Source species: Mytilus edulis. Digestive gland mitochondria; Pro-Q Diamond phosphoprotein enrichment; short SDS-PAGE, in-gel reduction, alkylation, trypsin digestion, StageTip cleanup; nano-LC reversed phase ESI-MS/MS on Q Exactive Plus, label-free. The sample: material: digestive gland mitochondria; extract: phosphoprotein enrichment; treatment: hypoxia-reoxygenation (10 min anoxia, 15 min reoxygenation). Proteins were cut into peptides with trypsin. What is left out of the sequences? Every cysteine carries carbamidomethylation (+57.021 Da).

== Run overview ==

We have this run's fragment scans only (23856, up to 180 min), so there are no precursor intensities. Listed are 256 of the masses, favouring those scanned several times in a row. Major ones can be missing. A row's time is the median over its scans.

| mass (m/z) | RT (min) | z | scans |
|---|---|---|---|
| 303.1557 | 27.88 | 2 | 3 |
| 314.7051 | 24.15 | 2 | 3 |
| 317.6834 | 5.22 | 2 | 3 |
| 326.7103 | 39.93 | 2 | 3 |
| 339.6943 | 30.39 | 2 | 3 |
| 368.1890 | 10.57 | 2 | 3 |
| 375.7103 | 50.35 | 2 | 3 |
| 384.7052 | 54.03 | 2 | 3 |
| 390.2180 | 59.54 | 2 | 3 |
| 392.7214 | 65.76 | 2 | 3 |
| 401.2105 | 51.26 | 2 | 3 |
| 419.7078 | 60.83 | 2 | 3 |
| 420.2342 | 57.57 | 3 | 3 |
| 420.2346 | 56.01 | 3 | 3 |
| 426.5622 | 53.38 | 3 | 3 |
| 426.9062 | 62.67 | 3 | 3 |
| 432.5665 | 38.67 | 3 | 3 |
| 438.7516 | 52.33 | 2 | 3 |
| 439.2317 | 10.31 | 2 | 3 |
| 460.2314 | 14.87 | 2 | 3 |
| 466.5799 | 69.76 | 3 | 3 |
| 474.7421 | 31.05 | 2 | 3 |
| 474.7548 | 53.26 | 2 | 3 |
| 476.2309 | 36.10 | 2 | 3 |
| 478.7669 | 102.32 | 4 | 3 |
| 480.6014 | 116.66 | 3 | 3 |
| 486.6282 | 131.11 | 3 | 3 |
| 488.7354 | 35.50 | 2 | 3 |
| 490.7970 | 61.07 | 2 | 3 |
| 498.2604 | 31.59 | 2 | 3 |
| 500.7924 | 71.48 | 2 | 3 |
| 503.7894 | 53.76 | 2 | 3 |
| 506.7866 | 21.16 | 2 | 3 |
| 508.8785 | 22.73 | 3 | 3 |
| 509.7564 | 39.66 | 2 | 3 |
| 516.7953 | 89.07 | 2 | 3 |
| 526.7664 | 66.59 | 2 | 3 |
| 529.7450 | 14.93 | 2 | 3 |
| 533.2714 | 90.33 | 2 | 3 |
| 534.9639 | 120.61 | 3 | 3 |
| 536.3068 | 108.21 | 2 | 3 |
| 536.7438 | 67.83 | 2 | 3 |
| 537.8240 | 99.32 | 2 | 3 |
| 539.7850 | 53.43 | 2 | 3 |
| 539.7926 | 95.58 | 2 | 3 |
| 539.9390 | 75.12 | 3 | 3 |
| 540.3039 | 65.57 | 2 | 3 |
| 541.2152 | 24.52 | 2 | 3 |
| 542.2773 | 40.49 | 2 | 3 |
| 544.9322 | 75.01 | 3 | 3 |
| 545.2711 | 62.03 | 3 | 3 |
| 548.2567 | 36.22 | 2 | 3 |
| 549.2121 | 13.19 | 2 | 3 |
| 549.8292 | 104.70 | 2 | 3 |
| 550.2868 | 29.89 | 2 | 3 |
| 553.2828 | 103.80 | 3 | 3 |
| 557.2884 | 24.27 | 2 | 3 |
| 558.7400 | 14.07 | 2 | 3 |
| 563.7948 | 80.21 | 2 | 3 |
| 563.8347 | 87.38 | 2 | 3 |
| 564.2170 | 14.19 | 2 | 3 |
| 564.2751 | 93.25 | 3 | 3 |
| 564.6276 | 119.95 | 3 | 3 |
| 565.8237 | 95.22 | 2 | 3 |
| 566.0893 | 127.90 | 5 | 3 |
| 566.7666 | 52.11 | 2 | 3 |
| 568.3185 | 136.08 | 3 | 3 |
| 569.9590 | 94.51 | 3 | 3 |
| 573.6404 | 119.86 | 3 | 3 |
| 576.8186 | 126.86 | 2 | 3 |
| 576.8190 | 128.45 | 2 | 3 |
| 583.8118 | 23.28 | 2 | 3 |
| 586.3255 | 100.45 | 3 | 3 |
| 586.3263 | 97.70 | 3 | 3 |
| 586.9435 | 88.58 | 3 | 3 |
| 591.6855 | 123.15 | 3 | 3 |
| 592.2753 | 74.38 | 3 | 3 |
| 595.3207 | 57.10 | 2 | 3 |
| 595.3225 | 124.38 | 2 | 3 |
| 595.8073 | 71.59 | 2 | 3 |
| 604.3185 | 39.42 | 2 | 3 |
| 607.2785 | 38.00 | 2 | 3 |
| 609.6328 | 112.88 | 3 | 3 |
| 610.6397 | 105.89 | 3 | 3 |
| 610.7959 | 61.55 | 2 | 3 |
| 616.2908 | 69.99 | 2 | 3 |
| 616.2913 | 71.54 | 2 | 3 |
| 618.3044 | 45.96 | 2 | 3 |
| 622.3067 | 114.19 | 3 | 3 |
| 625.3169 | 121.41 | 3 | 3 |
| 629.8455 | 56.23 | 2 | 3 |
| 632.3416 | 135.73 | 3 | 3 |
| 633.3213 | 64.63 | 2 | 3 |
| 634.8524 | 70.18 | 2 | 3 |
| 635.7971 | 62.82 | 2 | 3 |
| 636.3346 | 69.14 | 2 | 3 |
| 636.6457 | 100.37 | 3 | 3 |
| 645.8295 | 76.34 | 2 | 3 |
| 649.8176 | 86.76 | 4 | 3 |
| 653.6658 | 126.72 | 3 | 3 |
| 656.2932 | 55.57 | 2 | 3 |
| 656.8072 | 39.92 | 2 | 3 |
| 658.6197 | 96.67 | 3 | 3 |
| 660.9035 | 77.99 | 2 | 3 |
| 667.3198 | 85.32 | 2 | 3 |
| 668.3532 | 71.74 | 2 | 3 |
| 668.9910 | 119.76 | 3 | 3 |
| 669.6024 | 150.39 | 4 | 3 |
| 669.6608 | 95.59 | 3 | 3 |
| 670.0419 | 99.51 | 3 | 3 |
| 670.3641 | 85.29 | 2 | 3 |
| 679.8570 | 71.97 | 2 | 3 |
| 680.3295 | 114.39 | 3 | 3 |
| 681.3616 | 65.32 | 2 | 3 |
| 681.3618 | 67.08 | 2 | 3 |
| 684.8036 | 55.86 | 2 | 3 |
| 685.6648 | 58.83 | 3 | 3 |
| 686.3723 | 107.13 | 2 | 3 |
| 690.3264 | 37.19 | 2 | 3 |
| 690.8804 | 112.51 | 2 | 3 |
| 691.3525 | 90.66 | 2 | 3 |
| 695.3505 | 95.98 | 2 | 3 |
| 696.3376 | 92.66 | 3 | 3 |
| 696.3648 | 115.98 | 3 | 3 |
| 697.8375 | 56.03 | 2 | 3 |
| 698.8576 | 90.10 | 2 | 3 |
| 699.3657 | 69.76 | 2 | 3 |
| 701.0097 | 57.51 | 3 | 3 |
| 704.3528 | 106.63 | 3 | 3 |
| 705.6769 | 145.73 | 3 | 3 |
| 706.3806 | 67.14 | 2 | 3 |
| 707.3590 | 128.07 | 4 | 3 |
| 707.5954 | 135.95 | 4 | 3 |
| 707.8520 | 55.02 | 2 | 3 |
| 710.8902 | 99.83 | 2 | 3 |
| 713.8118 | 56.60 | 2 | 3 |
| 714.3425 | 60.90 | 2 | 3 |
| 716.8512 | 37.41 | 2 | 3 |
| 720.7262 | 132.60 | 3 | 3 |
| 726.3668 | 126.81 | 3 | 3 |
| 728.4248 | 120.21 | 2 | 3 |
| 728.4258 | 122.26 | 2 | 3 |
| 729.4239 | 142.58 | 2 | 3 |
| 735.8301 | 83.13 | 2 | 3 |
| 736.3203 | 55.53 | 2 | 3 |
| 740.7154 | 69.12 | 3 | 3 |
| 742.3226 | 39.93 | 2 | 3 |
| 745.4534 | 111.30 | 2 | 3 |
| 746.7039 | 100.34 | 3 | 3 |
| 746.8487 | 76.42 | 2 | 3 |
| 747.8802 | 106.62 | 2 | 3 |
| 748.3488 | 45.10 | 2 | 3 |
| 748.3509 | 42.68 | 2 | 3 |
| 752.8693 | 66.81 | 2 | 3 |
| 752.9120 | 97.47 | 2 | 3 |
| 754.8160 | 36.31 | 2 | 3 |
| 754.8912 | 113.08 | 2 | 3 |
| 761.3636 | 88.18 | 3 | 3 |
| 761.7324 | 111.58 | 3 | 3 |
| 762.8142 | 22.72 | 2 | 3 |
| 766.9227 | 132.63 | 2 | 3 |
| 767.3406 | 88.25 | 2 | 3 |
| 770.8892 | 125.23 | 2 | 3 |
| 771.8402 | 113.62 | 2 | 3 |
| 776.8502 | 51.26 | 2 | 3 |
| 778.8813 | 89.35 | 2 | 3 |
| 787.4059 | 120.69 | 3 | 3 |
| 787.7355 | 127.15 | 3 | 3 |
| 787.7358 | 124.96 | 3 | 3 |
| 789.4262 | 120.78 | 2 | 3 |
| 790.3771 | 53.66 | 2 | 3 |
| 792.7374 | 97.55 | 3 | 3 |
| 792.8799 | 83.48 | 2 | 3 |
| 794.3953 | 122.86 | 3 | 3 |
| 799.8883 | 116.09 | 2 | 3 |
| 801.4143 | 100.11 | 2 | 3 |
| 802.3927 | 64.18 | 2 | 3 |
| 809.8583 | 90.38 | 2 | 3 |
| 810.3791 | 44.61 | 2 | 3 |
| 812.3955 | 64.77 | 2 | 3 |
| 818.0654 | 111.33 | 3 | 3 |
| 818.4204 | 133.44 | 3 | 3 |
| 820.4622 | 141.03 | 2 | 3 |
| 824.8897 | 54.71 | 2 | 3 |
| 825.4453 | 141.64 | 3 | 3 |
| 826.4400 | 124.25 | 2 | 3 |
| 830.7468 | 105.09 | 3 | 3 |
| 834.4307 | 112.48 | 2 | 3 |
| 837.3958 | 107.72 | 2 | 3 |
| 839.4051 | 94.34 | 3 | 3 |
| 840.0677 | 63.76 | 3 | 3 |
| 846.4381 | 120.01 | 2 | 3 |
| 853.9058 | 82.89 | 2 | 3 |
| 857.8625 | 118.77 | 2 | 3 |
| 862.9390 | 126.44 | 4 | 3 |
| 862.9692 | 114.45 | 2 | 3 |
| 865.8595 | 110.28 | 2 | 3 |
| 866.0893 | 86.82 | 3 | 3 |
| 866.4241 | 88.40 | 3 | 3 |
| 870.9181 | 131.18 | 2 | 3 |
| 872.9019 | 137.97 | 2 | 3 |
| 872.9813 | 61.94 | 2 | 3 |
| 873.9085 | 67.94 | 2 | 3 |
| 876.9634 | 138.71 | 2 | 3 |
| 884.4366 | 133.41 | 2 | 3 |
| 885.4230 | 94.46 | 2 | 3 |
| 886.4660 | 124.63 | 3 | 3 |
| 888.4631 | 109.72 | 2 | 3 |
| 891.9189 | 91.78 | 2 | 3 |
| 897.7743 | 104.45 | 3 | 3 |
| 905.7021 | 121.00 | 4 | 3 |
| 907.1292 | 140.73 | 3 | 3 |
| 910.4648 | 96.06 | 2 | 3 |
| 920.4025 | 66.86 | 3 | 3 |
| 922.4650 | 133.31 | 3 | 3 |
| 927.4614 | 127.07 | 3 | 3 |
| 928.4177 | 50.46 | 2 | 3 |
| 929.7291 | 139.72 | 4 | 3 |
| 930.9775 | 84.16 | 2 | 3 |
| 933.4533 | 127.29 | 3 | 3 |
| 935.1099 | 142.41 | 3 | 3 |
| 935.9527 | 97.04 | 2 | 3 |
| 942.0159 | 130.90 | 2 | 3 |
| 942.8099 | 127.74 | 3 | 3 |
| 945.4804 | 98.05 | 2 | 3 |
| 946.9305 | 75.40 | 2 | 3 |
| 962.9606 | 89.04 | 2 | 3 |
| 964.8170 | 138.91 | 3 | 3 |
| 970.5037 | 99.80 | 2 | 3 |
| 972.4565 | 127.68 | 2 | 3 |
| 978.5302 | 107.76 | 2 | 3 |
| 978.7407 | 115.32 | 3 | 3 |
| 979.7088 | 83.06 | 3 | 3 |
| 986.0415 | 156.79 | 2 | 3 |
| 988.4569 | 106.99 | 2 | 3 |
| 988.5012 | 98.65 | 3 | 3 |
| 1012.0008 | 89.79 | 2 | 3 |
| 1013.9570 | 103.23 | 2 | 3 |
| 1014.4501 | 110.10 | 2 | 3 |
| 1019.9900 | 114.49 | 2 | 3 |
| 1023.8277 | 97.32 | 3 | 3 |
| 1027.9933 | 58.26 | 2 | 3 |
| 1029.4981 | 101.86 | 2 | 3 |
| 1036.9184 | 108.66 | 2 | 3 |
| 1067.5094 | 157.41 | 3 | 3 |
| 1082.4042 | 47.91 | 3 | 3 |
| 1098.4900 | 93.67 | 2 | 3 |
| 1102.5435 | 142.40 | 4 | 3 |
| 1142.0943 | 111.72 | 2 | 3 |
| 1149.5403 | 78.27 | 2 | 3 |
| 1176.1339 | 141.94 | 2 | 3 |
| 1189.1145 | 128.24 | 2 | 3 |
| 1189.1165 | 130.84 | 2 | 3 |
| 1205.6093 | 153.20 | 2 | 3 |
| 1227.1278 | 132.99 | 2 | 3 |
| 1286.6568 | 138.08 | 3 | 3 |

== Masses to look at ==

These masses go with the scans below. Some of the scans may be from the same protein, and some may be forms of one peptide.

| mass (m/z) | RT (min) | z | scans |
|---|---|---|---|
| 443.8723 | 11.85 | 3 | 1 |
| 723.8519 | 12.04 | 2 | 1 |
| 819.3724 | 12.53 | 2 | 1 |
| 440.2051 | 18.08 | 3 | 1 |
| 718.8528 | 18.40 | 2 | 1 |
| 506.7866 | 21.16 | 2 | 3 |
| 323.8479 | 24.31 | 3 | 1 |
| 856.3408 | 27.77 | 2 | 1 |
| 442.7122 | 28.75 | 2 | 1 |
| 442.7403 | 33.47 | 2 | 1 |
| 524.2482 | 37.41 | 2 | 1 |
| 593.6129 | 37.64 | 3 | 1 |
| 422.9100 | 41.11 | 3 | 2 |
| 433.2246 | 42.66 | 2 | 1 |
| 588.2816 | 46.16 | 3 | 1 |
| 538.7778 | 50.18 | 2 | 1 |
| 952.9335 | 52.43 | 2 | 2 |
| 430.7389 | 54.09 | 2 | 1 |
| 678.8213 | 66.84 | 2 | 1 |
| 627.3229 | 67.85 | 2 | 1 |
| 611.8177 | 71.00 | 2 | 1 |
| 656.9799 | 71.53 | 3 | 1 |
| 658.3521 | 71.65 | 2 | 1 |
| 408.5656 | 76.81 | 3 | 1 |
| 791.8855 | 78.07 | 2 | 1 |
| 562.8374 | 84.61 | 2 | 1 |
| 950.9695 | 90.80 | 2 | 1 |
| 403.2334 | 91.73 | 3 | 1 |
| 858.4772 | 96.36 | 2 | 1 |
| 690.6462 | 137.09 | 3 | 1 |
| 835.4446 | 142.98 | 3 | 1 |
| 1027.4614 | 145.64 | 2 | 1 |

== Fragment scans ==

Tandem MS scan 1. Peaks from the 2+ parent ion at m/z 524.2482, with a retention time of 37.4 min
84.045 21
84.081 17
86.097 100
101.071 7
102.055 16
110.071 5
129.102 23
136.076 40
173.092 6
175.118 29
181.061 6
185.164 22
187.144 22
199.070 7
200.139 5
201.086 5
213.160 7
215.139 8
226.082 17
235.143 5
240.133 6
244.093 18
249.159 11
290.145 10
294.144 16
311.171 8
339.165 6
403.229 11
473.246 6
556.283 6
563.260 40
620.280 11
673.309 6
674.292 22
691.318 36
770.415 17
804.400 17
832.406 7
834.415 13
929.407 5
Peak labels:
y(1)	175.118
y(2)	290.145
y(3)	403.229
y(4)	563.260
y(5)	691.318
y(6)	804.400
b(2)	244.093
y(5)-H2O	673.309
y(5)-NH3	674.292
b(2)-H2O	226.082
b(3)-H2O	339.165
a(1)	102.055
imm(E-H2O)	84.045
imm(L/I)	86.097
imm(Q)	101.071
Candidates, best first:
  ENIQCIDR, 0.99
Source protein: TROVE2 (MEDL_31790, A0A8S3SBJ0)

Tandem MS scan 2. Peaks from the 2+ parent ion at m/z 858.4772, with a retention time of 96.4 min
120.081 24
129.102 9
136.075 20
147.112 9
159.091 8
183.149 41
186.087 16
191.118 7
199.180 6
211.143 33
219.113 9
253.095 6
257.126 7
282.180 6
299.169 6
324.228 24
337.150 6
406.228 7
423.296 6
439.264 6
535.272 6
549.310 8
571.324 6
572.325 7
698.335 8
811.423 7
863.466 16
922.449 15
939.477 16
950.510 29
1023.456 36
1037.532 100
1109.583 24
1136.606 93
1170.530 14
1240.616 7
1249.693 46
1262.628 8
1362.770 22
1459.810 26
Peak labels:
y(4)	549.310
y(7)	863.466
y(8)	950.510
y(9)	1037.532
y(10)	1136.606
y(11)	1249.693
y(12)	1362.770
y(13)	1459.810
b(2)	186.087
b(3)	257.126
b(4)-NH3	337.150
int PI-CO	183.149
int PI	211.143
int API	282.180
int PII	324.228
int PIIV	423.296
imm(F)	120.081
Candidates, best first:
  ANAPIIVSSSNIFVQR, 0.99
Source protein: SRCR domain-containing protein (MEDL_37371, A0A8S3T0M2)

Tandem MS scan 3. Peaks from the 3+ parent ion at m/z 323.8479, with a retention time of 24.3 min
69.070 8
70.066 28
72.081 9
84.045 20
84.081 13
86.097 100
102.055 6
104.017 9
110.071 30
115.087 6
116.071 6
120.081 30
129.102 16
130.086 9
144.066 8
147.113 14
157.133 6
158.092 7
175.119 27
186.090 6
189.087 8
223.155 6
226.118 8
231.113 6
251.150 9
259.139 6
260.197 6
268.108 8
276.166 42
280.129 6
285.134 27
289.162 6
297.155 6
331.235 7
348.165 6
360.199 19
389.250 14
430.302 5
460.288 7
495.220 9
Peak labels:
y(1)	175.119
y(2)	276.166
y(3)	389.250
y(4)	460.288
b(2)	285.134
y(1)-NH3	158.092
y(2)-NH3	259.139
int PQ	226.118
int PQA	297.155
imm(P)	70.066
imm(Q-NH3)	84.045
imm(L/I)	86.097
imm(H)	110.071
imm(F)	120.081
Candidates, best first:
  FHPQAITR, 0.99
Source protein: monoamine oxidase (MEDL_58227, A0A8S3UL00)

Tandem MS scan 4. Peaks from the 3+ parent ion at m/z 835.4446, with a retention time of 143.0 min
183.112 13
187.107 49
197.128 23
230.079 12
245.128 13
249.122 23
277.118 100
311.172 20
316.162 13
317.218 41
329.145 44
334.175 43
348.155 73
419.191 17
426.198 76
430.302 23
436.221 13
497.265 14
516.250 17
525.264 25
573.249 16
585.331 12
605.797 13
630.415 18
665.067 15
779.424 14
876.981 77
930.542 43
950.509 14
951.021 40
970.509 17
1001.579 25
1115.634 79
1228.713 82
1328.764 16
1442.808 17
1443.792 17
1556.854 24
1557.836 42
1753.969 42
Peak labels:
y(3)	317.218
y(4)	430.302
y(6)	630.415
y(8)	930.542
y(9)	1001.579
y(10)	1115.634
y(11)	1228.713
y(13)	1442.808
y(14)	1556.854
y(16)++	876.981
y(17)++	950.509
b(2)	187.107
b(3)	334.175
b(3)-H2O	316.162
b(5)-H2O	516.250
int PV	197.128
int ND	230.079
int FP	245.128
int FE-CO	249.122
int FE	277.118
int PVN	311.172
int VND	329.145
int FEA	348.155
int FEAA	419.191
int PVND	426.198
int PVNDV	525.264
Candidates, best first:
  SVFEAAFPVNDVINAHYSILGLK, 0.99
Source protein: Dolichyl-diphosphooligosaccharide--protein glycosyltransferase subunit 2 (MEDL_56107, A0A8S3UP20)

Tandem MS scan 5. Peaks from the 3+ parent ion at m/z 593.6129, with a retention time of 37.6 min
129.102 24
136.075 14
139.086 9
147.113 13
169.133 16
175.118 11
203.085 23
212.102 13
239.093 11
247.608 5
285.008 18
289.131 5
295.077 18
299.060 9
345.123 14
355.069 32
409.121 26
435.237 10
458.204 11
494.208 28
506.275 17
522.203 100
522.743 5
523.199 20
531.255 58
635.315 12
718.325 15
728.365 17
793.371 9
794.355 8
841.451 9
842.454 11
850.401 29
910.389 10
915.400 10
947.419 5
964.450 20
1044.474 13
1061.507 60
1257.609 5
Peak labels:
y(1)	147.113
y(3)	435.237
y(4)	506.275
y(5)	635.315
y(7)	850.401
y(8)	964.450
y(9)	1061.507
y(9)++	531.255
y(11)	1257.609
b(2)	295.077
b(3)	409.121
b(4)	522.203
b(6)	718.325
y(1)-H2O	129.102
y(8)-NH3	947.419
y(9)-NH3	1044.474
y(9)-NH3++	522.743
b(3)-CH4SO	345.123
b(4)-CH4SO	458.204
a(4)	494.208
int PN	212.102
int CK	289.131
Candidates, best first:
  M(ox)M(ox)NIPVPNSQEACKK, 0.99
Source protein: Dolichyl-diphosphooligosaccharide--protein glycosyltransferase subunit 2 (MEDL_56107, A0A8S3UP20)

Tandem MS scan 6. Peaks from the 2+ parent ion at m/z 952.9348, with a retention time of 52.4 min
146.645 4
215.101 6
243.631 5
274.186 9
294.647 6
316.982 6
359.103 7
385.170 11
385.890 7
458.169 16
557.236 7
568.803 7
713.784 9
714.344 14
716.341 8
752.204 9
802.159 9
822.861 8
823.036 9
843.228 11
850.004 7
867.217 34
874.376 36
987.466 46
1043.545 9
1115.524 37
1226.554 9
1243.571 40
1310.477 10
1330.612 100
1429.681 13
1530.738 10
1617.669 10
Peak labels:
y(2)	274.186
y(6)	714.344
y(7)	874.376
y(8)	987.466
y(9)	1115.524
y(10)	1243.571
y(11)	1330.612
y(12)	1429.681
y(13)	1530.738
b(2)	215.101
y(10)-NH3	1226.554
b(4)-H2O	458.169
b(5)-H2O	557.236
Candidates, best first:
  VDCTVSQQLCSSHEVR, 0.99
Source protein: TXNDC5 (MEDL_68026, A0A8S3VG93)

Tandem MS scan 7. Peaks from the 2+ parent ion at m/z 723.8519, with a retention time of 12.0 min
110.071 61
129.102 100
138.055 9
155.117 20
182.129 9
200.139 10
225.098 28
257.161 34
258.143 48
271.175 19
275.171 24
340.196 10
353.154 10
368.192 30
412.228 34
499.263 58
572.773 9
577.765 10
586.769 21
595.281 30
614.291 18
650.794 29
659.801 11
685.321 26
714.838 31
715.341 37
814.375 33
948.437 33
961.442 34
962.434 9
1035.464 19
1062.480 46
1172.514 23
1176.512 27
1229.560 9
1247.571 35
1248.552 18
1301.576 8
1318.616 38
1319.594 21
Peak labels:
y(2)	275.171
y(3)	412.228
y(4)	499.263
y(5)	614.291
y(6)	685.321
y(7)	814.375
y(8)	961.442
y(9)	1062.480
y(10)	1176.512
y(11)	1247.571
y(12)	1318.616
y(12)++	659.801
b(2)	200.139
b(3)	271.175
b(9)	948.437
b(10)	1035.464
b(11)	1172.514
b(11)++	586.769
b(12)++	650.794
y(1)-H2O	129.102
y(2)-H2O	257.161
y(2)-NH3	258.143
y(11)-H2O	1229.560
y(12)-NH3	1301.576
b(2)-H2O	182.129
b(4)-NH3	368.192
b(11)-H2O++	577.765
parent-H2O++	714.838
parent-NH3++	715.341
int SH	225.098
int SHQ	353.154
imm(H)	110.071
Candidates, best first:
  KAANTFEADSHQK, 0.99
Source protein: Dolichyl-diphosphooligosaccharide--protein glycosyltransferase subunit 2 (MEDL_56107, A0A8S3UP20)

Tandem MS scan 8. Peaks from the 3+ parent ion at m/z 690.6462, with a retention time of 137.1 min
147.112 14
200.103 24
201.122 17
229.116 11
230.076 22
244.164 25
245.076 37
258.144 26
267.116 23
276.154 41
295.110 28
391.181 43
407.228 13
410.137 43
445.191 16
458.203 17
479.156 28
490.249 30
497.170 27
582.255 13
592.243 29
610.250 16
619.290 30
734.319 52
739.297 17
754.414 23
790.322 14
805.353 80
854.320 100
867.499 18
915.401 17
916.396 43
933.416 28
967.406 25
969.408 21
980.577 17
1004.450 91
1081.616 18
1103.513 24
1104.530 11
Peak labels:
y(1)	147.112
y(2)	276.154
y(3)	391.181
y(4)	490.249
y(5)	619.290
y(6)	734.319
y(7)	805.353
y(8)	933.416
y(9)	1004.450
y(10)	1103.513
b(2)	295.110
b(3)	410.137
b(4)	497.170
b(5)	610.250
b(6)	739.297
b(7)	854.320
b(8)	967.406
y(2)-H2O	258.144
y(8)-H2O	915.401
y(8)-NH3	916.396
y(8)-H2O++	458.203
b(4)-H2O	479.156
b(5)-H2O	592.243
b(7)-CH4SO	790.322
a(2)	267.116
a(5)	582.255
int AQ	200.103
int SI	201.122
int DI	229.116
int ED	245.076
int DSIE	445.191
Candidates, best first:
  M(ox)FDSIEDIVAQADEVDEK, 0.99
Source protein: Dolichyl-diphosphooligosaccharide--protein glycosyltransferase subunit 2 (MEDL_56107, A0A8S3UP20)

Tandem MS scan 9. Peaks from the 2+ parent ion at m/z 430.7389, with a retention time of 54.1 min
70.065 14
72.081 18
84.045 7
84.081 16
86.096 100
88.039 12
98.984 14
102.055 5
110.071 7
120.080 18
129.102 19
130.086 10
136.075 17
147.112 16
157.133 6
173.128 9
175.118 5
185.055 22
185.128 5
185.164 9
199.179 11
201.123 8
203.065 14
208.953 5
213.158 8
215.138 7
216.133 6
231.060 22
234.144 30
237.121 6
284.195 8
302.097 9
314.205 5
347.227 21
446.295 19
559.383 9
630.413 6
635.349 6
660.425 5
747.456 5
Peak labels:
y(1)	147.112
y(2)	234.144
y(3)	347.227
y(4)	446.295
y(5)	559.383
y(6)	630.413
b(2)	231.060
b(3)	302.097
y(1)-H2O	129.102
y(1)-NH3	130.086
y(2)-H2O	216.133
y(4)-NH3++	215.138
a(1)	88.039
a(2)	203.065
int AI-CO	157.133
int LS-CO	173.128
int AI	185.128
int IV-CO	185.164
int LS	201.123
int IV	213.158
int AIV	284.195
imm(V)	72.081
imm(K-NH3)	84.081
imm(L/I)	86.096
Candidates, best first:
  DDAIVLSK, 0.99
Source protein: Dolichyl-diphosphooligosaccharide--protein glycosyltransferase subunit 2 (MEDL_56107, A0A8S3UP20)

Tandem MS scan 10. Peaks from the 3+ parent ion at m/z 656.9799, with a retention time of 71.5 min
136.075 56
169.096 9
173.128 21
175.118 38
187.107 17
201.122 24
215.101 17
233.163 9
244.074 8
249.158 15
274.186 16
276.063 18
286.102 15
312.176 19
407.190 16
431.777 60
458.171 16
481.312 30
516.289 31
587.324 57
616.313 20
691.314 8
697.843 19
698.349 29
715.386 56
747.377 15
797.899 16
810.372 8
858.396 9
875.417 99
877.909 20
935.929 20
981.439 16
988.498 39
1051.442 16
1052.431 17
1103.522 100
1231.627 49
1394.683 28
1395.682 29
Peak labels:
y(1)	175.118
y(2)	274.186
y(4)	516.289
y(5)	587.324
y(6)	715.386
y(7)	875.417
y(8)	988.498
y(9)	1103.522
y(10)	1231.627
y(10)++	616.313
y(11)	1394.683
y(11)++	697.843
y(12)++	747.377
y(13)++	797.899
y(14)++	877.909
b(2)	215.101
b(8)	981.439
y(6)-NH3	698.349
y(7)-NH3	858.396
b(4)-H2O	458.171
a(2)	187.107
int TV-CO	173.128
int TV	201.122
int DC	276.063
int YKD	407.190
imm(Y)	136.075
y(11) M+1	1395.682
Candidates, best first:
  VDCTVYKDICQANQVR, 0.99
Source protein: TXNDC5 (MEDL_68026, A0A8S3VG93)

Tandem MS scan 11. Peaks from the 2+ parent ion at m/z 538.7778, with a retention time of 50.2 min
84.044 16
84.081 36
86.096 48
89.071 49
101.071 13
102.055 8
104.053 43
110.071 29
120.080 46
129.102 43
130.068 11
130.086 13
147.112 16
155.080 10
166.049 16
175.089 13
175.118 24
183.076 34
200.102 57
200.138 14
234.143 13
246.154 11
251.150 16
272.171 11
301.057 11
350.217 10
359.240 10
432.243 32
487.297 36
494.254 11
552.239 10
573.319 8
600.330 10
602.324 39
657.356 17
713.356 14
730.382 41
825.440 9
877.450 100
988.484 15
Peak labels:
y(1)	175.118
y(2)	246.154
y(3)	359.240
y(4)	487.297
y(5)	602.324
y(6)	730.382
y(7)	877.450
b(2)	200.102
y(6)-NH3	713.356
y(8)-NH3	988.484
y(8)-H2O++	494.254
b(2)-NH3	183.076
imm(Q-NH3)	84.044
imm(L/I)	86.096
imm(Q)	101.071
imm(F)	120.080
Candidates, best first:
  AQFQDQLAR, 0.99
Source protein: ATAD3A_B (MEDL_49140, A0A8S3TS71)

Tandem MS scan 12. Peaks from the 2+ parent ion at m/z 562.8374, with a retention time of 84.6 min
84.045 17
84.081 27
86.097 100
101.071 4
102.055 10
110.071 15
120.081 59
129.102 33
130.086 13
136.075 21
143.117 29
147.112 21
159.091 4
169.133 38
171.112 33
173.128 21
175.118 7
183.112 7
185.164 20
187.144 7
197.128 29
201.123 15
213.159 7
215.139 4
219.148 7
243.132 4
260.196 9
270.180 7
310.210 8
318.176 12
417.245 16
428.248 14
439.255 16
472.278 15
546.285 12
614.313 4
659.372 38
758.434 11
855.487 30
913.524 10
Peak labels:
y(1)	147.112
y(3)	318.176
y(4)	417.245
y(5)	546.285
y(6)	659.372
y(7)	758.434
y(8)	855.487
y(8)++	428.248
b(2)	171.112
b(3)	270.180
y(1)-H2O	129.102
y(1)-NH3	130.086
a(2)	143.117
int VP-CO	169.133
int LV-CO	185.164
int VP	197.128
int LV	213.159
int IE-CO	215.139
int IE	243.132
int LVP	310.210
int PVIE	439.255
imm(E-H2O)	84.045
imm(K-NH3)	84.081
imm(L/I)	86.097
imm(E)	102.055
Candidates, best first:
  GLVPVIEVNGK, 0.99
Source protein: Uncharacterized protein (MEDL_41249, A0A8S3TGR2)

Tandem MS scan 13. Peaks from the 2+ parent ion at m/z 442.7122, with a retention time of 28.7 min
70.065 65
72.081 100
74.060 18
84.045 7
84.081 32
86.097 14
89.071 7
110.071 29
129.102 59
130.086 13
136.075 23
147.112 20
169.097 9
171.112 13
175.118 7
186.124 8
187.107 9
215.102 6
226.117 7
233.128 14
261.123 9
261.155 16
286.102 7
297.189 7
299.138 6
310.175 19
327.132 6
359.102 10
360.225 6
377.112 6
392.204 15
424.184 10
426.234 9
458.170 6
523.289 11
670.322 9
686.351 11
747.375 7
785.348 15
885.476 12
Peak labels:
y(1)	147.112
y(2)	310.175
y(5)	670.322
y(6)	785.348
b(2)	215.102
y(1)-H2O	129.102
y(1)-NH3	130.086
b(4)-H2O	458.170
a(2)	187.107
int DCT-H2O	359.102
int DCT	377.112
imm(V)	72.081
imm(T)	74.060
imm(K-NH3)	84.081
imm(Y)	136.075
Candidates, best first:
  VDCTVYK, 0.99
Source protein: TXNDC5 (MEDL_68026, A0A8S3VG93)

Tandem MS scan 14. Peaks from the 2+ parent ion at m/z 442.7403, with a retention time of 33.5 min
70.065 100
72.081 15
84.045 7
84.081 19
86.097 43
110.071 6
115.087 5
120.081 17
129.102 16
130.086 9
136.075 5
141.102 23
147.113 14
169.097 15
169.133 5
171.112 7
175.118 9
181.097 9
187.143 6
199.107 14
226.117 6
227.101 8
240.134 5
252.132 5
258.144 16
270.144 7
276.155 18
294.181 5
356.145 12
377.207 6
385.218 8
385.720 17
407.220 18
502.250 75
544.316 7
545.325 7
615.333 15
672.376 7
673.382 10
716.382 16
Peak labels:
y(1)	147.113
y(2)	276.155
y(4)	502.250
y(5)	615.333
y(6)	716.382
y(7)++	407.220
b(2)	169.097
b(3)	270.144
y(1)-H2O	129.102
y(1)-NH3	130.086
y(2)-H2O	258.144
b(3)-H2O	252.132
a(2)	141.102
int PT-CO	171.112
int PT-H2O	181.097
int PT	199.107
int PE	227.101
int PEE	356.145
imm(P)	70.065
imm(E-H2O)	84.045
imm(K-NH3)	84.081
imm(L/I)	86.097
Candidates, best first:
  APTIPEEK, 0.99
Source protein: Dolichyl-diphosphooligosaccharide--protein glycosyltransferase subunit 2 (MEDL_56107, A0A8S3UP20)

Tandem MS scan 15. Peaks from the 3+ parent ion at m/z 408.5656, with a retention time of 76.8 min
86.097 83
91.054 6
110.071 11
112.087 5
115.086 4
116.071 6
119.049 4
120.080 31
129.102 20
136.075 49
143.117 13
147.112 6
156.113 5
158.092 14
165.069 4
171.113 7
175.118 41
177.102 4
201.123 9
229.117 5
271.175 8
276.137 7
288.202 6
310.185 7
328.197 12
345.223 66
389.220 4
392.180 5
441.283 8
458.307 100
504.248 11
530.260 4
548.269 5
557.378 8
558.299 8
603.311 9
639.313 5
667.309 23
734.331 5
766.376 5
Peak labels:
y(1)	175.118
y(2)	288.202
y(3)	345.223
y(4)	458.307
y(5)	557.378
b(2)	276.137
b(3)	389.220
b(4)	504.248
b(5)	667.309
b(6)	766.376
y(1)-NH3	158.092
y(2)-NH3	271.175
y(3)-NH3	328.197
y(4)-NH3	441.283
b(5)-CH4SO	603.311
a(5)	639.313
int LG-CO	143.117
int LG	171.113
int LD-CO	201.123
int LD	229.117
int LDY	392.180
imm(L/I)	86.097
imm(R-NH3)	112.087
imm(Y)	136.075
Candidates, best first:
  M(ox)KLDYVLGLR, 0.98
Source protein: Small ribosomal subunit protein uS4 (MEDL_34606, A0A8S3SK82)

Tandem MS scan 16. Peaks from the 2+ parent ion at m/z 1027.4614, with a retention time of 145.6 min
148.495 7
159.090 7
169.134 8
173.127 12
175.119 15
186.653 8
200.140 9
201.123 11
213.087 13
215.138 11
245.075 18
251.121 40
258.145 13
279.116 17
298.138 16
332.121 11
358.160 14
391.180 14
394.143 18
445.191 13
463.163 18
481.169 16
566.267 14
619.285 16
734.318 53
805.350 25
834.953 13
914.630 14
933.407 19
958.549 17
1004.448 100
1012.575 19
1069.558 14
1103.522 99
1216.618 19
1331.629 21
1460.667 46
Against scan 8, the neutral mass is about 16.01 Da lighter. Shared peaks include that scan's y(3), y(5), y(6), y(7), y(8), y(9) and y(10). Moved by the same mass: scan 8's b(4) to 481.169.
Peak labels:
y(3)	391.180
y(5)	619.285
y(6)	734.318
y(7)	805.350
y(8)	933.407
y(9)	1004.448
y(10)	1103.522
y(11)	1216.618
y(12)	1331.629
y(13)	1460.667
b(2)	279.116
b(3)	394.143
b(4)	481.169
y(2)-H2O	258.145
b(4)-H2O	463.163
a(2)	251.121
int SI-CO	173.127
int SI	201.123
int ED	245.075
int IED	358.160
int DSIE	445.191
Candidates, best first:
  MFDSIEDIVAQADEVDEK, 0.90
Source protein: Dolichyl-diphosphooligosaccharide--protein glycosyltransferase subunit 2 (MEDL_56107, A0A8S3UP20)

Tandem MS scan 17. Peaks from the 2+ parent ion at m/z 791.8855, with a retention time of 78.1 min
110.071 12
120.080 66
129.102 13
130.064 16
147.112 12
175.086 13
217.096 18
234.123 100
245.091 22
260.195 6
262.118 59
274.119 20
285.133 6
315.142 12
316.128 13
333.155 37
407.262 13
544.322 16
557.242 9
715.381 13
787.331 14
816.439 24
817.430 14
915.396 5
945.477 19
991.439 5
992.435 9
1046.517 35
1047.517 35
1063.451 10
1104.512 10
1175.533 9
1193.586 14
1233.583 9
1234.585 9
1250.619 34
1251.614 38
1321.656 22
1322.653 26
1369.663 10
Peak labels:
y(1)	147.112
y(2)	260.195
y(3)	407.262
y(4)	544.322
y(6)	715.381
y(7)	816.439
y(8)	945.477
y(9)	1046.517
y(10)	1193.586
y(11)	1250.619
y(12)	1321.656
b(2)	262.118
b(3)	333.155
y(1)-H2O	129.102
y(11)-NH3	1233.583
b(2)-NH3	245.091
b(3)-H2O	315.142
b(3)-NH3	316.128
a(2)	234.123
int HF	285.133
imm(H)	110.071
imm(F)	120.080
y(9) M+1	1047.517
y(11)-NH3 M+1	1234.585
y(11) M+1	1251.614
y(12) M+1	1322.653
Candidates, best first:
  NFAGFTETGNHFIK, 0.99
Source protein: TXNDC5 (MEDL_68026, A0A8S3VG93)

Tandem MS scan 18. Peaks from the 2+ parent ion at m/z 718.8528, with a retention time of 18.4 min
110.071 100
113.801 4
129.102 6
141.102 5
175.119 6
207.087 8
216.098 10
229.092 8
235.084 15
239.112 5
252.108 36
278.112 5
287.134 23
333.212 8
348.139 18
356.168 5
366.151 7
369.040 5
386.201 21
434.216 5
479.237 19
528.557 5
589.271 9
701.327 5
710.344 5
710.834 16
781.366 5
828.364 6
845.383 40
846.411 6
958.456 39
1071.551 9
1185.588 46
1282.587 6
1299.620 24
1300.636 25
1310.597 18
Peak labels:
y(1)	175.119
y(5)	589.271
y(7)	845.383
y(8)	958.456
y(9)	1071.551
y(10)	1185.588
y(11)	1299.620
b(2)	252.108
b(3)	366.151
b(4)	479.237
y(2)-NH3	287.134
y(7)-NH3	828.364
b(2)-NH3	235.084
b(3)-H2O	348.139
parent-NH3++	710.344
int NN	229.092
imm(H)	110.071
Candidates, best first:
  HNNLIQQGNNER, 0.99
Source protein: MTMR10_11_12 (MEDL_19176, A0A8S3RDG2)

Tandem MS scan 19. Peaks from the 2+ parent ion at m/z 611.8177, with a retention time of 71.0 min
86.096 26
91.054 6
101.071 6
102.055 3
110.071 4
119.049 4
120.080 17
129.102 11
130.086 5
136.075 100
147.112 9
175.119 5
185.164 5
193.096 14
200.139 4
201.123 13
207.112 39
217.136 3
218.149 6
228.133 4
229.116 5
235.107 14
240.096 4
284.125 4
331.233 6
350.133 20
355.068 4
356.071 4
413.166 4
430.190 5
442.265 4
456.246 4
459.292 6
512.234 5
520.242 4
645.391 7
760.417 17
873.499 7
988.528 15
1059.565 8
Peak labels:
y(1)	147.112
y(2)	218.149
y(3)	331.233
y(4)	459.292
y(6)	645.391
y(7)	760.417
y(8)	873.499
y(9)	988.528
y(10)	1059.565
b(2)	235.107
b(3)	350.133
y(1)-H2O	129.102
y(1)-NH3	130.086
y(2)-H2O	200.139
y(2)-NH3	201.123
y(4)-NH3	442.265
a(2)	207.112
int VQ	228.133
int DI	229.116
int DSVQ	430.190
imm(L/I)	86.096
imm(Q)	101.071
imm(Y)	136.075
Candidates, best first:
  YADIDSVQIAK, 0.99
Source protein: TXNDC5 (MEDL_68026, A0A8S3VG93)

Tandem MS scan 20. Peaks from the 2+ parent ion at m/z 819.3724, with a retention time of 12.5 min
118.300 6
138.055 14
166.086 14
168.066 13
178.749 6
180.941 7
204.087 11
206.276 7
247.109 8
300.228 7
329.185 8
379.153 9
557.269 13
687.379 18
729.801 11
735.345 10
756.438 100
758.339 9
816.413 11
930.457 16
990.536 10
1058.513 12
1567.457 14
Peak labels: -
Candidates, best first: no peptide assigned

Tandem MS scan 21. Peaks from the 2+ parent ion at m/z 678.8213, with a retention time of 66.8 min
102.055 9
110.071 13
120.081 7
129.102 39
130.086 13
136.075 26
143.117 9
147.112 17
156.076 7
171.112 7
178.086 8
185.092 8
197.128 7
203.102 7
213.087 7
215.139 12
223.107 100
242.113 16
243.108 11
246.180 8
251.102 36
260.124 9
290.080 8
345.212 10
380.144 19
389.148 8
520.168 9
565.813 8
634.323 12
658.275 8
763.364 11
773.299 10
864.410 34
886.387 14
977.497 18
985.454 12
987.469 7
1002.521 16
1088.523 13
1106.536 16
Peak labels:
y(1)	147.112
y(2)	246.180
y(5)	634.323
y(6)	763.364
y(7)	864.410
y(8)	977.497
y(9)	1106.536
b(2)	251.102
b(3)	380.144
y(1)-H2O	129.102
y(1)-NH3	130.086
y(9)-H2O	1088.523
a(2)	223.107
int IT-H2O	197.128
int IT	215.139
int EC	290.080
int CEV	389.148
int TECE	520.168
imm(E)	102.055
imm(Y)	136.075
Candidates, best first:
  SYEITECEVVK, 0.99
Source protein: Uncharacterized protein (MEDL_69058, A0A8S3VLH6)

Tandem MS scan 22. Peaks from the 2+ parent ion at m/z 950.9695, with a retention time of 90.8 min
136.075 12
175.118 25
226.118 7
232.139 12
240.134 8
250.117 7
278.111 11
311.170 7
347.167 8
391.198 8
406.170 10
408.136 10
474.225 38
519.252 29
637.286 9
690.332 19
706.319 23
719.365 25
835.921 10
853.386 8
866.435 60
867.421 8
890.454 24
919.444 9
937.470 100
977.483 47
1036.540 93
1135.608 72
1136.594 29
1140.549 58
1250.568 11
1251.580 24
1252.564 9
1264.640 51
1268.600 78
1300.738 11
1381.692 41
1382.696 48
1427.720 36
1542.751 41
Peak labels:
y(1)	175.118
y(6)	719.365
y(7)	866.435
y(8)	937.470
y(9)	1036.540
y(10)	1135.608
y(11)	1264.640
y(12)	1427.720
y(13)	1542.751
y(14)++	835.921
b(5)	637.286
b(11)-H2O	1251.580
b(11)-NH3	1252.564
int DYE	408.136
imm(Y)	136.075
Candidates, best first:
  TEKDYEVVAFSNELTR, 0.99
Source protein: TROVE2 (MEDL_31790, A0A8S3SBJ0)

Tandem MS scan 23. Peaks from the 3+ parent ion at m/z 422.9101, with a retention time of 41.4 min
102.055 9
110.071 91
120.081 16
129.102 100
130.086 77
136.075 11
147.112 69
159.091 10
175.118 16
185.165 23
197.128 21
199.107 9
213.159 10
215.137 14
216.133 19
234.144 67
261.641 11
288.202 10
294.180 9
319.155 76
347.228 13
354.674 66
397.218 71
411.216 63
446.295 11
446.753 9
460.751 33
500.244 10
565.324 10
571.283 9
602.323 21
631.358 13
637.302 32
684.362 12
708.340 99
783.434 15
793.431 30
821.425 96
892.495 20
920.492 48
Relative to scan 9, the neutral mass is about 406.25 Da heavier. Recurring here: that scan's y(1), y(2), y(3) and y(4). Moved by the same mass: scan 9's b(2) to 637.302 (b(5) here), b(3) to 708.340 (b(6) here).
Peak labels:
y(1)	147.112
y(2)	234.144
y(3)	347.228
y(4)	446.295
b(4)++	261.641
b(5)	637.302
b(5)++	319.155
b(6)	708.340
b(6)++	354.674
b(7)	821.425
b(7)++	411.216
b(8)	920.492
b(8)++	460.751
y(1)-H2O	129.102
y(1)-NH3	130.086
y(2)-H2O	216.133
y(4)-NH3++	215.137
a(7)	793.431
a(8)	892.495
int IV-CO	185.165
int IV	213.159
int LRDD	500.244
imm(H)	110.071
Candidates, best first:
  HLRDDAIVLSK, 0.99
Source protein: Dolichyl-diphosphooligosaccharide--protein glycosyltransferase subunit 2 (MEDL_56107, A0A8S3UP20)

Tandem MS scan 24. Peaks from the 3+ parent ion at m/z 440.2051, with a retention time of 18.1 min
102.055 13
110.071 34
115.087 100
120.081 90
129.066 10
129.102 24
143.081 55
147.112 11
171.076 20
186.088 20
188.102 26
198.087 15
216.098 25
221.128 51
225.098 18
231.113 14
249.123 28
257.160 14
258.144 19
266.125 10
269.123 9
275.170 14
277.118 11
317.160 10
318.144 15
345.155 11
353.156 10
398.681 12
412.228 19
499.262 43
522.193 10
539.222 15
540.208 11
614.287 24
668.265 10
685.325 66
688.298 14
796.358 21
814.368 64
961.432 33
Compared with scan 7, the neutral mass is about 128.10 Da lighter. The peaks in common include scan 7's y(2), y(3), y(4), y(5), y(6), y(7) and y(8). Moved by the same mass: that scan's b(3) to 143.081 (b(2) here).
Peak labels:
y(1)	147.112
y(2)	275.170
y(3)	412.228
y(4)	499.262
y(5)	614.287
y(6)	685.325
y(7)	814.368
y(8)	961.432
b(2)	143.081
y(1)-H2O	129.102
y(2)-H2O	257.160
y(2)-NH3	258.144
y(7)-H2O	796.358
y(7)-H2O++	398.681
b(7)-NH3	688.298
a(2)	115.087
int AN	186.088
int NT-CO	188.102
int NT-H2O	198.087
int NT	216.098
int TF-CO	221.128
int SH	225.098
int TF-H2O	231.113
int TF	249.123
int HQ	266.125
int FE	277.118
int SHQ	353.156
imm(E)	102.055
imm(H)	110.071
imm(F)	120.081
Candidates, best first:
  AANTFEADSHQK, 0.99
Source protein: Dolichyl-diphosphooligosaccharide--protein glycosyltransferase subunit 2 (MEDL_56107, A0A8S3UP20)

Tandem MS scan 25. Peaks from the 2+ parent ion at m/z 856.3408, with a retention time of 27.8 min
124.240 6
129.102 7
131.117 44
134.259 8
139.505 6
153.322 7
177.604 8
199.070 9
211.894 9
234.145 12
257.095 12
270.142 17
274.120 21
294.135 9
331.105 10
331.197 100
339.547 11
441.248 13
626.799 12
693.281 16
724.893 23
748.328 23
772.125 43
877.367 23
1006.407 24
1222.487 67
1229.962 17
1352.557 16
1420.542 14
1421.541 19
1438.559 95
Peak labels:
y(2)	234.145
y(3)	331.197
y(6)	748.328
y(7)	877.367
y(8)	1006.407
y(10)	1222.487
y(12)	1438.559
b(2)	274.120
y(1)-H2O	129.102
y(4)-H2O	441.248
y(12)-H2O	1420.542
y(12)-NH3	1421.541
Candidates, best first:
  LCSESEEECEQPSK, 0.99
Source protein: GDP-fucose protein O-fucosyltransferase 2 (MEDL_34464, A0A8S3SJY6)

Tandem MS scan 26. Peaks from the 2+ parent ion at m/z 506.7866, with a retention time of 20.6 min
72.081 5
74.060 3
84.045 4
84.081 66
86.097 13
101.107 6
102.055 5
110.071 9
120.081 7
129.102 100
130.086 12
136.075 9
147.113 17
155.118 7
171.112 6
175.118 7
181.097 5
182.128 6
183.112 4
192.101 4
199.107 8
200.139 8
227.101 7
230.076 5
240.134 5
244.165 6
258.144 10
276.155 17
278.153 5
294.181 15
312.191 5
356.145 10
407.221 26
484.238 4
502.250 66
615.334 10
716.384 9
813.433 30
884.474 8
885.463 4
Compared with scan 14, the neutral mass is about 128.09 Da heavier. Shared peaks include that scan's y(1), y(2), y(4), y(5), y(6) and y(7)++.
Peak labels:
y(1)	147.113
y(2)	276.155
y(4)	502.250
y(5)	615.334
y(6)	716.384
y(7)	813.433
y(7)++	407.221
y(8)	884.474
b(2)	200.139
y(1)-H2O	129.102
y(1)-NH3	130.086
y(2)-H2O	258.144
y(4)-H2O	484.238
b(2)-H2O	182.128
b(2)-NH3	183.112
a(1)	101.107
int PT-CO	171.112
int PT-H2O	181.097
int PT	199.107
int PE	227.101
int PTI-H2O	294.181
int PTI	312.191
int PEE	356.145
imm(T)	74.060
imm(E-H2O)	84.045
imm(K-NH3)	84.081
imm(L/I)	86.097
imm(E)	102.055
Candidates, best first:
  KAPTIPEEK, 0.99
Source protein: Dolichyl-diphosphooligosaccharide--protein glycosyltransferase subunit 2 (MEDL_56107, A0A8S3UP20)

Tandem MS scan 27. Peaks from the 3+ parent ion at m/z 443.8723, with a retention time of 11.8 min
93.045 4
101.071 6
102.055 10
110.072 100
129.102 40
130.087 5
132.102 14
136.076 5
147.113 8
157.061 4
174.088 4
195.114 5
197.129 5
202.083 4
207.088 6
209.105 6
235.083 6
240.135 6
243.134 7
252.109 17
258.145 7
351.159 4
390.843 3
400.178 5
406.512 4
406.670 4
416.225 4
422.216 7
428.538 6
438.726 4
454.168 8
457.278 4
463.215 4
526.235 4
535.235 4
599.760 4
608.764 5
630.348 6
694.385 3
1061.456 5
Peak labels:
y(1)	132.102
y(7)++	438.726
b(2)	252.109
b(4)	454.168
b(7)++	406.670
b(9)++	535.235
b(10)++	599.760
y(2)-H2O	243.134
b(2)-NH3	235.083
b(9)-H2O++	526.235
int NS-CO	174.088
int NS	202.083
int KE-H2O	240.135
int KE	258.145
imm(E)	102.055
imm(H)	110.072
Candidates, best first:
  HNSDSDRKEEL, 0.99
Source protein: TXNDC5 (MEDL_68026, A0A8S3VG93)

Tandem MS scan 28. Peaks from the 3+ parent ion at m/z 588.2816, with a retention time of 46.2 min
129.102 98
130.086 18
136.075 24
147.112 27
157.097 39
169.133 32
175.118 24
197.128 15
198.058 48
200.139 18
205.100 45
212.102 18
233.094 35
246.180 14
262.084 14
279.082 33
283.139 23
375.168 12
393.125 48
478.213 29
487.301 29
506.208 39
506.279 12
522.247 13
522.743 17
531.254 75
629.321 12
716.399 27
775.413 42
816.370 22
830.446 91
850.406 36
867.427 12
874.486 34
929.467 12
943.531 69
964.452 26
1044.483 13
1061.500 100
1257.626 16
Relative to scan 5, the neutral mass is about 15.99 Da lighter. Shared peaks include that scan's y(1), y(4), y(7), y(8), y(9), y(9)++ and y(11). Shifted by that mass: scan 5's b(2) to 279.082, b(3) to 393.125, b(4) to 506.208.
Peak labels:
y(1)	147.112
y(4)	506.279
y(7)	850.406
y(8)	964.452
y(9)	1061.500
y(9)++	531.254
y(11)	1257.626
y(11)++	629.321
b(2)	279.082
b(3)	393.125
b(4)	506.208
y(1)-H2O	129.102
y(1)-NH3	130.086
y(9)-NH3	1044.483
y(9)-H2O++	522.247
y(9)-NH3++	522.743
a(4)	478.213
Candidates, best first:
  M(ox)MNIPVPNSQEACKK, 0.60
  MM(ox)NIPVPNSQEACKK, 0.35
Source protein: Dolichyl-diphosphooligosaccharide--protein glycosyltransferase subunit 2 (MEDL_56107, A0A8S3UP20)

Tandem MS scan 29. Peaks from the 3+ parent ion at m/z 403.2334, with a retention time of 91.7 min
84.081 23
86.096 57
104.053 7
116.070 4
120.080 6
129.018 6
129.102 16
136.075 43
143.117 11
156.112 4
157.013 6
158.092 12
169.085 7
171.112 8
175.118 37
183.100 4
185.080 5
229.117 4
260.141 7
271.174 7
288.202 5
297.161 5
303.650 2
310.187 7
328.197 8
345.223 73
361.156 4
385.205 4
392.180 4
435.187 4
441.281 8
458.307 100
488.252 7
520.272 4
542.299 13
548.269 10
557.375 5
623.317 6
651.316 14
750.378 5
Against scan 15, the neutral mass is about 16.00 Da lighter. Shared peaks include scan 15's y(1), y(2), y(3), y(4) and y(5). Moved by the same mass: scan 15's b(2) to 260.141, b(4) to 488.252, b(5) to 651.316, b(6) to 750.378.
Peak labels:
y(1)	175.118
y(2)	288.202
y(3)	345.223
y(4)	458.307
y(5)	557.375
b(2)	260.141
b(4)	488.252
b(5)	651.316
b(6)	750.378
y(1)-NH3	158.092
y(2)-NH3	271.174
y(3)-NH3	328.197
y(4)-NH3	441.281
a(5)	623.317
int LG-CO	143.117
int LG	171.112
int LD	229.117
int LDY	392.180
int KLDY	520.272
imm(K-NH3)	84.081
imm(L/I)	86.096
imm(M)	104.053
imm(Y)	136.075
Candidates, best first:
  MKLDYVLGLR, 0.98
Source protein: Small ribosomal subunit protein uS4 (MEDL_34606, A0A8S3SK82)

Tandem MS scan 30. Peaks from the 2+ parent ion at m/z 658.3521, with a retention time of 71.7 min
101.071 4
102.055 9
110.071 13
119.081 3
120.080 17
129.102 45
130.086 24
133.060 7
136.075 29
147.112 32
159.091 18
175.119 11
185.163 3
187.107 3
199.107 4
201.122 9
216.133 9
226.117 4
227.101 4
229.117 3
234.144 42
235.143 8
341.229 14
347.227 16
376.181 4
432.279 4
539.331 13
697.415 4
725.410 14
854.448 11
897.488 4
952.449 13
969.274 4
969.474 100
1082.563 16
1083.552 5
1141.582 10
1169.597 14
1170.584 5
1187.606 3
Peak labels:
y(1)	147.112
y(2)	234.144
y(3)	347.227
b(3)	341.229
b(5)	539.331
b(6)	725.410
b(7)	854.448
b(8)	969.474
b(9)	1082.563
b(10)	1169.597
y(1)-H2O	129.102
y(1)-NH3	130.086
y(2)-H2O	216.133
y(10)-H2O	1141.582
b(8)-NH3	952.449
a(6)	697.415
int PT	199.107
int LS	201.122
int DL	229.117
imm(E)	102.055
imm(W)	159.091
Candidates, best first:
  RLAPTWEDLSK, 0.99
Source protein: TXNDC5 (MEDL_68026, A0A8S3VG93)

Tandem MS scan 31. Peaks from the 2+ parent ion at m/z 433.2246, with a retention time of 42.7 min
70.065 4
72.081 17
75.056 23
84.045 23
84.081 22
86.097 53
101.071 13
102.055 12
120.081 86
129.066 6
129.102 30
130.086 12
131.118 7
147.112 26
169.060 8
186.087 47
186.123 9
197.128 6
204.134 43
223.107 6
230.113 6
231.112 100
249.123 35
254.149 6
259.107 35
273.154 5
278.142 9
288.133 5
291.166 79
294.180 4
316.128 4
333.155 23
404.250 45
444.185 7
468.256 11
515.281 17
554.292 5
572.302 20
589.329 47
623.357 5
Peak labels:
y(1)	147.112
y(2)	204.134
y(3)	291.166
y(4)	404.250
y(6)	589.329
y(1)-H2O	129.102
y(1)-NH3	130.086
y(2)-H2O	186.123
y(3)-H2O	273.154
y(5)-NH3	515.281
y(6)-NH3	572.302
b(2)-H2O	259.107
b(3)-H2O	316.128
b(4)-H2O	444.185
a(1)	102.055
a(2)	249.123
int GQ	186.087
int FGQ	333.155
imm(E-H2O)	84.045
imm(K-NH3)	84.081
imm(L/I)	86.097
imm(Q)	101.071
imm(F)	120.081
Candidates, best first:
  EFGQLSGK, 0.99
Source protein: Dolichyl-diphosphooligosaccharide--protein glycosyltransferase subunit 2 (MEDL_56107, A0A8S3UP20)

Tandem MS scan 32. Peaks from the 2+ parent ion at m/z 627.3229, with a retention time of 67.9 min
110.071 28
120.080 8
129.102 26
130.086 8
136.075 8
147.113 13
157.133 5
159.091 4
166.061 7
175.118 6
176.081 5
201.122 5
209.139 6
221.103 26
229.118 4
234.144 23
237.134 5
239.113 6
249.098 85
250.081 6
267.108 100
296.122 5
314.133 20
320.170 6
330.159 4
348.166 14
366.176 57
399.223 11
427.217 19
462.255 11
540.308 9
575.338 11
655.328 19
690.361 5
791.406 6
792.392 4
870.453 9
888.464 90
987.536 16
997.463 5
Peak labels:
y(1)	147.113
y(2)	234.144
y(4)	462.255
y(5)	575.338
y(6)	690.361
y(7)	791.406
y(8)	888.464
y(9)	987.536
b(2)	267.108
b(3)	366.176
b(7)	792.392
y(1)-H2O	129.102
y(1)-NH3	130.086
y(8)-H2O	870.453
b(2)-H2O	249.098
b(3)-H2O	348.166
a(2)	239.113
int DL-CO	201.122
int HV-CO	209.139
int DL	229.118
int HV	237.134
int PTD-H2O	296.122
int PTD	314.133
int PTDL	427.217
int PTDLLD	655.328
imm(H)	110.071
Candidates, best first:
  EHVPTDLLDSK, 0.99
Source protein: TROVE2 (MEDL_31790, A0A8S3SBJ0)

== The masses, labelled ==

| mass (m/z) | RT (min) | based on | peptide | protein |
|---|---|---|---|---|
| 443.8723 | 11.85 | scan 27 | HNSDSDRKEEL | TXNDC5 (A0A8S3VG93) |
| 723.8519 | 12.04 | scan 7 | KAANTFEADSHQK | Dolichyl-diphosphooligosaccharide--protein glycosyltransferase subunit 2 (A0A8S3UP20) |
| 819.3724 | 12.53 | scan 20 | unknown | - |
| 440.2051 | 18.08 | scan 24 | AANTFEADSHQK | Dolichyl-diphosphooligosaccharide--protein glycosyltransferase subunit 2 (A0A8S3UP20) |
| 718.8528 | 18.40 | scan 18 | HNNLIQQGNNER | MTMR10_11_12 (A0A8S3RDG2) |
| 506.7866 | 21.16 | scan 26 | KAPTIPEEK | Dolichyl-diphosphooligosaccharide--protein glycosyltransferase subunit 2 (A0A8S3UP20) |
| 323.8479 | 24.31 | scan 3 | FHPQAITR | monoamine oxidase (A0A8S3UL00) |
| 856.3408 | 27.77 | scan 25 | LCSESEEECEQPSK | GDP-fucose protein O-fucosyltransferase 2 (A0A8S3SJY6) |
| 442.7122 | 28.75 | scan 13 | VDCTVYK | TXNDC5 (A0A8S3VG93) |
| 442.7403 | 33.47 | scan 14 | APTIPEEK | Dolichyl-diphosphooligosaccharide--protein glycosyltransferase subunit 2 (A0A8S3UP20) |
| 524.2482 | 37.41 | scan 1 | ENIQCIDR | TROVE2 (A0A8S3SBJ0) |
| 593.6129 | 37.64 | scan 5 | M(ox)M(ox)NIPVPNSQEACKK | Dolichyl-diphosphooligosaccharide--protein glycosyltransferase subunit 2 (A0A8S3UP20) |
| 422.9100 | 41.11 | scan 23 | HLRDDAIVLSK | Dolichyl-diphosphooligosaccharide--protein glycosyltransferase subunit 2 (A0A8S3UP20) |
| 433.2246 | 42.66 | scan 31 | EFGQLSGK | Dolichyl-diphosphooligosaccharide--protein glycosyltransferase subunit 2 (A0A8S3UP20) |
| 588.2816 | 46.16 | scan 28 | M(ox)MNIPVPNSQEACKK (site uncertain) | Dolichyl-diphosphooligosaccharide--protein glycosyltransferase subunit 2 (A0A8S3UP20) |
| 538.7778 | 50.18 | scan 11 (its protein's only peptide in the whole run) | AQFQDQLAR | ATAD3A_B (A0A8S3TS71) (rests on one peptide) |
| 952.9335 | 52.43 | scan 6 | VDCTVSQQLCSSHEVR | TXNDC5 (A0A8S3VG93) |
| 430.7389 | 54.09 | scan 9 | DDAIVLSK | Dolichyl-diphosphooligosaccharide--protein glycosyltransferase subunit 2 (A0A8S3UP20) |
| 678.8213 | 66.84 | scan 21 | SYEITECEVVK | Uncharacterized protein (A0A8S3VLH6) |
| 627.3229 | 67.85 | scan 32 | EHVPTDLLDSK | TROVE2 (A0A8S3SBJ0) |
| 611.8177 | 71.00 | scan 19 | YADIDSVQIAK | TXNDC5 (A0A8S3VG93) |
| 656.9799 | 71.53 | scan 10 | VDCTVYKDICQANQVR | TXNDC5 (A0A8S3VG93) |
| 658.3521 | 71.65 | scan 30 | RLAPTWEDLSK | TXNDC5 (A0A8S3VG93) |
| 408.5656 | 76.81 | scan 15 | M(ox)KLDYVLGLR | Small ribosomal subunit protein uS4 (A0A8S3SK82) |
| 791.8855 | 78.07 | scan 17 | NFAGFTETGNHFIK | TXNDC5 (A0A8S3VG93) |
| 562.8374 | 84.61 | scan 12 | GLVPVIEVNGK | Uncharacterized protein (A0A8S3TGR2) |
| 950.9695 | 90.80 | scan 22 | TEKDYEVVAFSNELTR | TROVE2 (A0A8S3SBJ0) |
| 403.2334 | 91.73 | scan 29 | MKLDYVLGLR | Small ribosomal subunit protein uS4 (A0A8S3SK82) |
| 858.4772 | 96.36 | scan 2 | ANAPIIVSSSNIFVQR | SRCR domain-containing protein (A0A8S3T0M2) |
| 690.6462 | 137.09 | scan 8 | M(ox)FDSIEDIVAQADEVDEK | Dolichyl-diphosphooligosaccharide--protein glycosyltransferase subunit 2 (A0A8S3UP20) |
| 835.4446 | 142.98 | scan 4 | SVFEAAFPVNDVINAHYSILGLK | Dolichyl-diphosphooligosaccharide--protein glycosyltransferase subunit 2 (A0A8S3UP20) |
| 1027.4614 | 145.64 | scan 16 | MFDSIEDIVAQADEVDEK | Dolichyl-diphosphooligosaccharide--protein glycosyltransferase subunit 2 (A0A8S3UP20) |

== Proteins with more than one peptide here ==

- Scans 1, 22 and 32: 3 peptides of TROVE2 (MEDL_31790, A0A8S3SBJ0). These scans cover residues 74-81, 274-284 and 425-440 of its 640 residues.
- Scans 4, 5, 7, 8, 9, 14, 16, 23, 24, 26, 28 and 31: 10 peptides of Dolichyl-diphosphooligosaccharide--protein glycosyltransferase subunit 2 (MEDL_56107, A0A8S3UP20). These scans cover residues 36-73, 176-193, 220-228, 308-318, 402-414 and 472-479 of its 612 residues.
- Scans 6, 10, 13, 17, 19, 27 and 30: 7 peptides of TXNDC5 (MEDL_68026, A0A8S3VG93). These scans cover residues 50-63, 98-113, 205-215, 217-227, 378-393 and 426-436 of its 436 residues.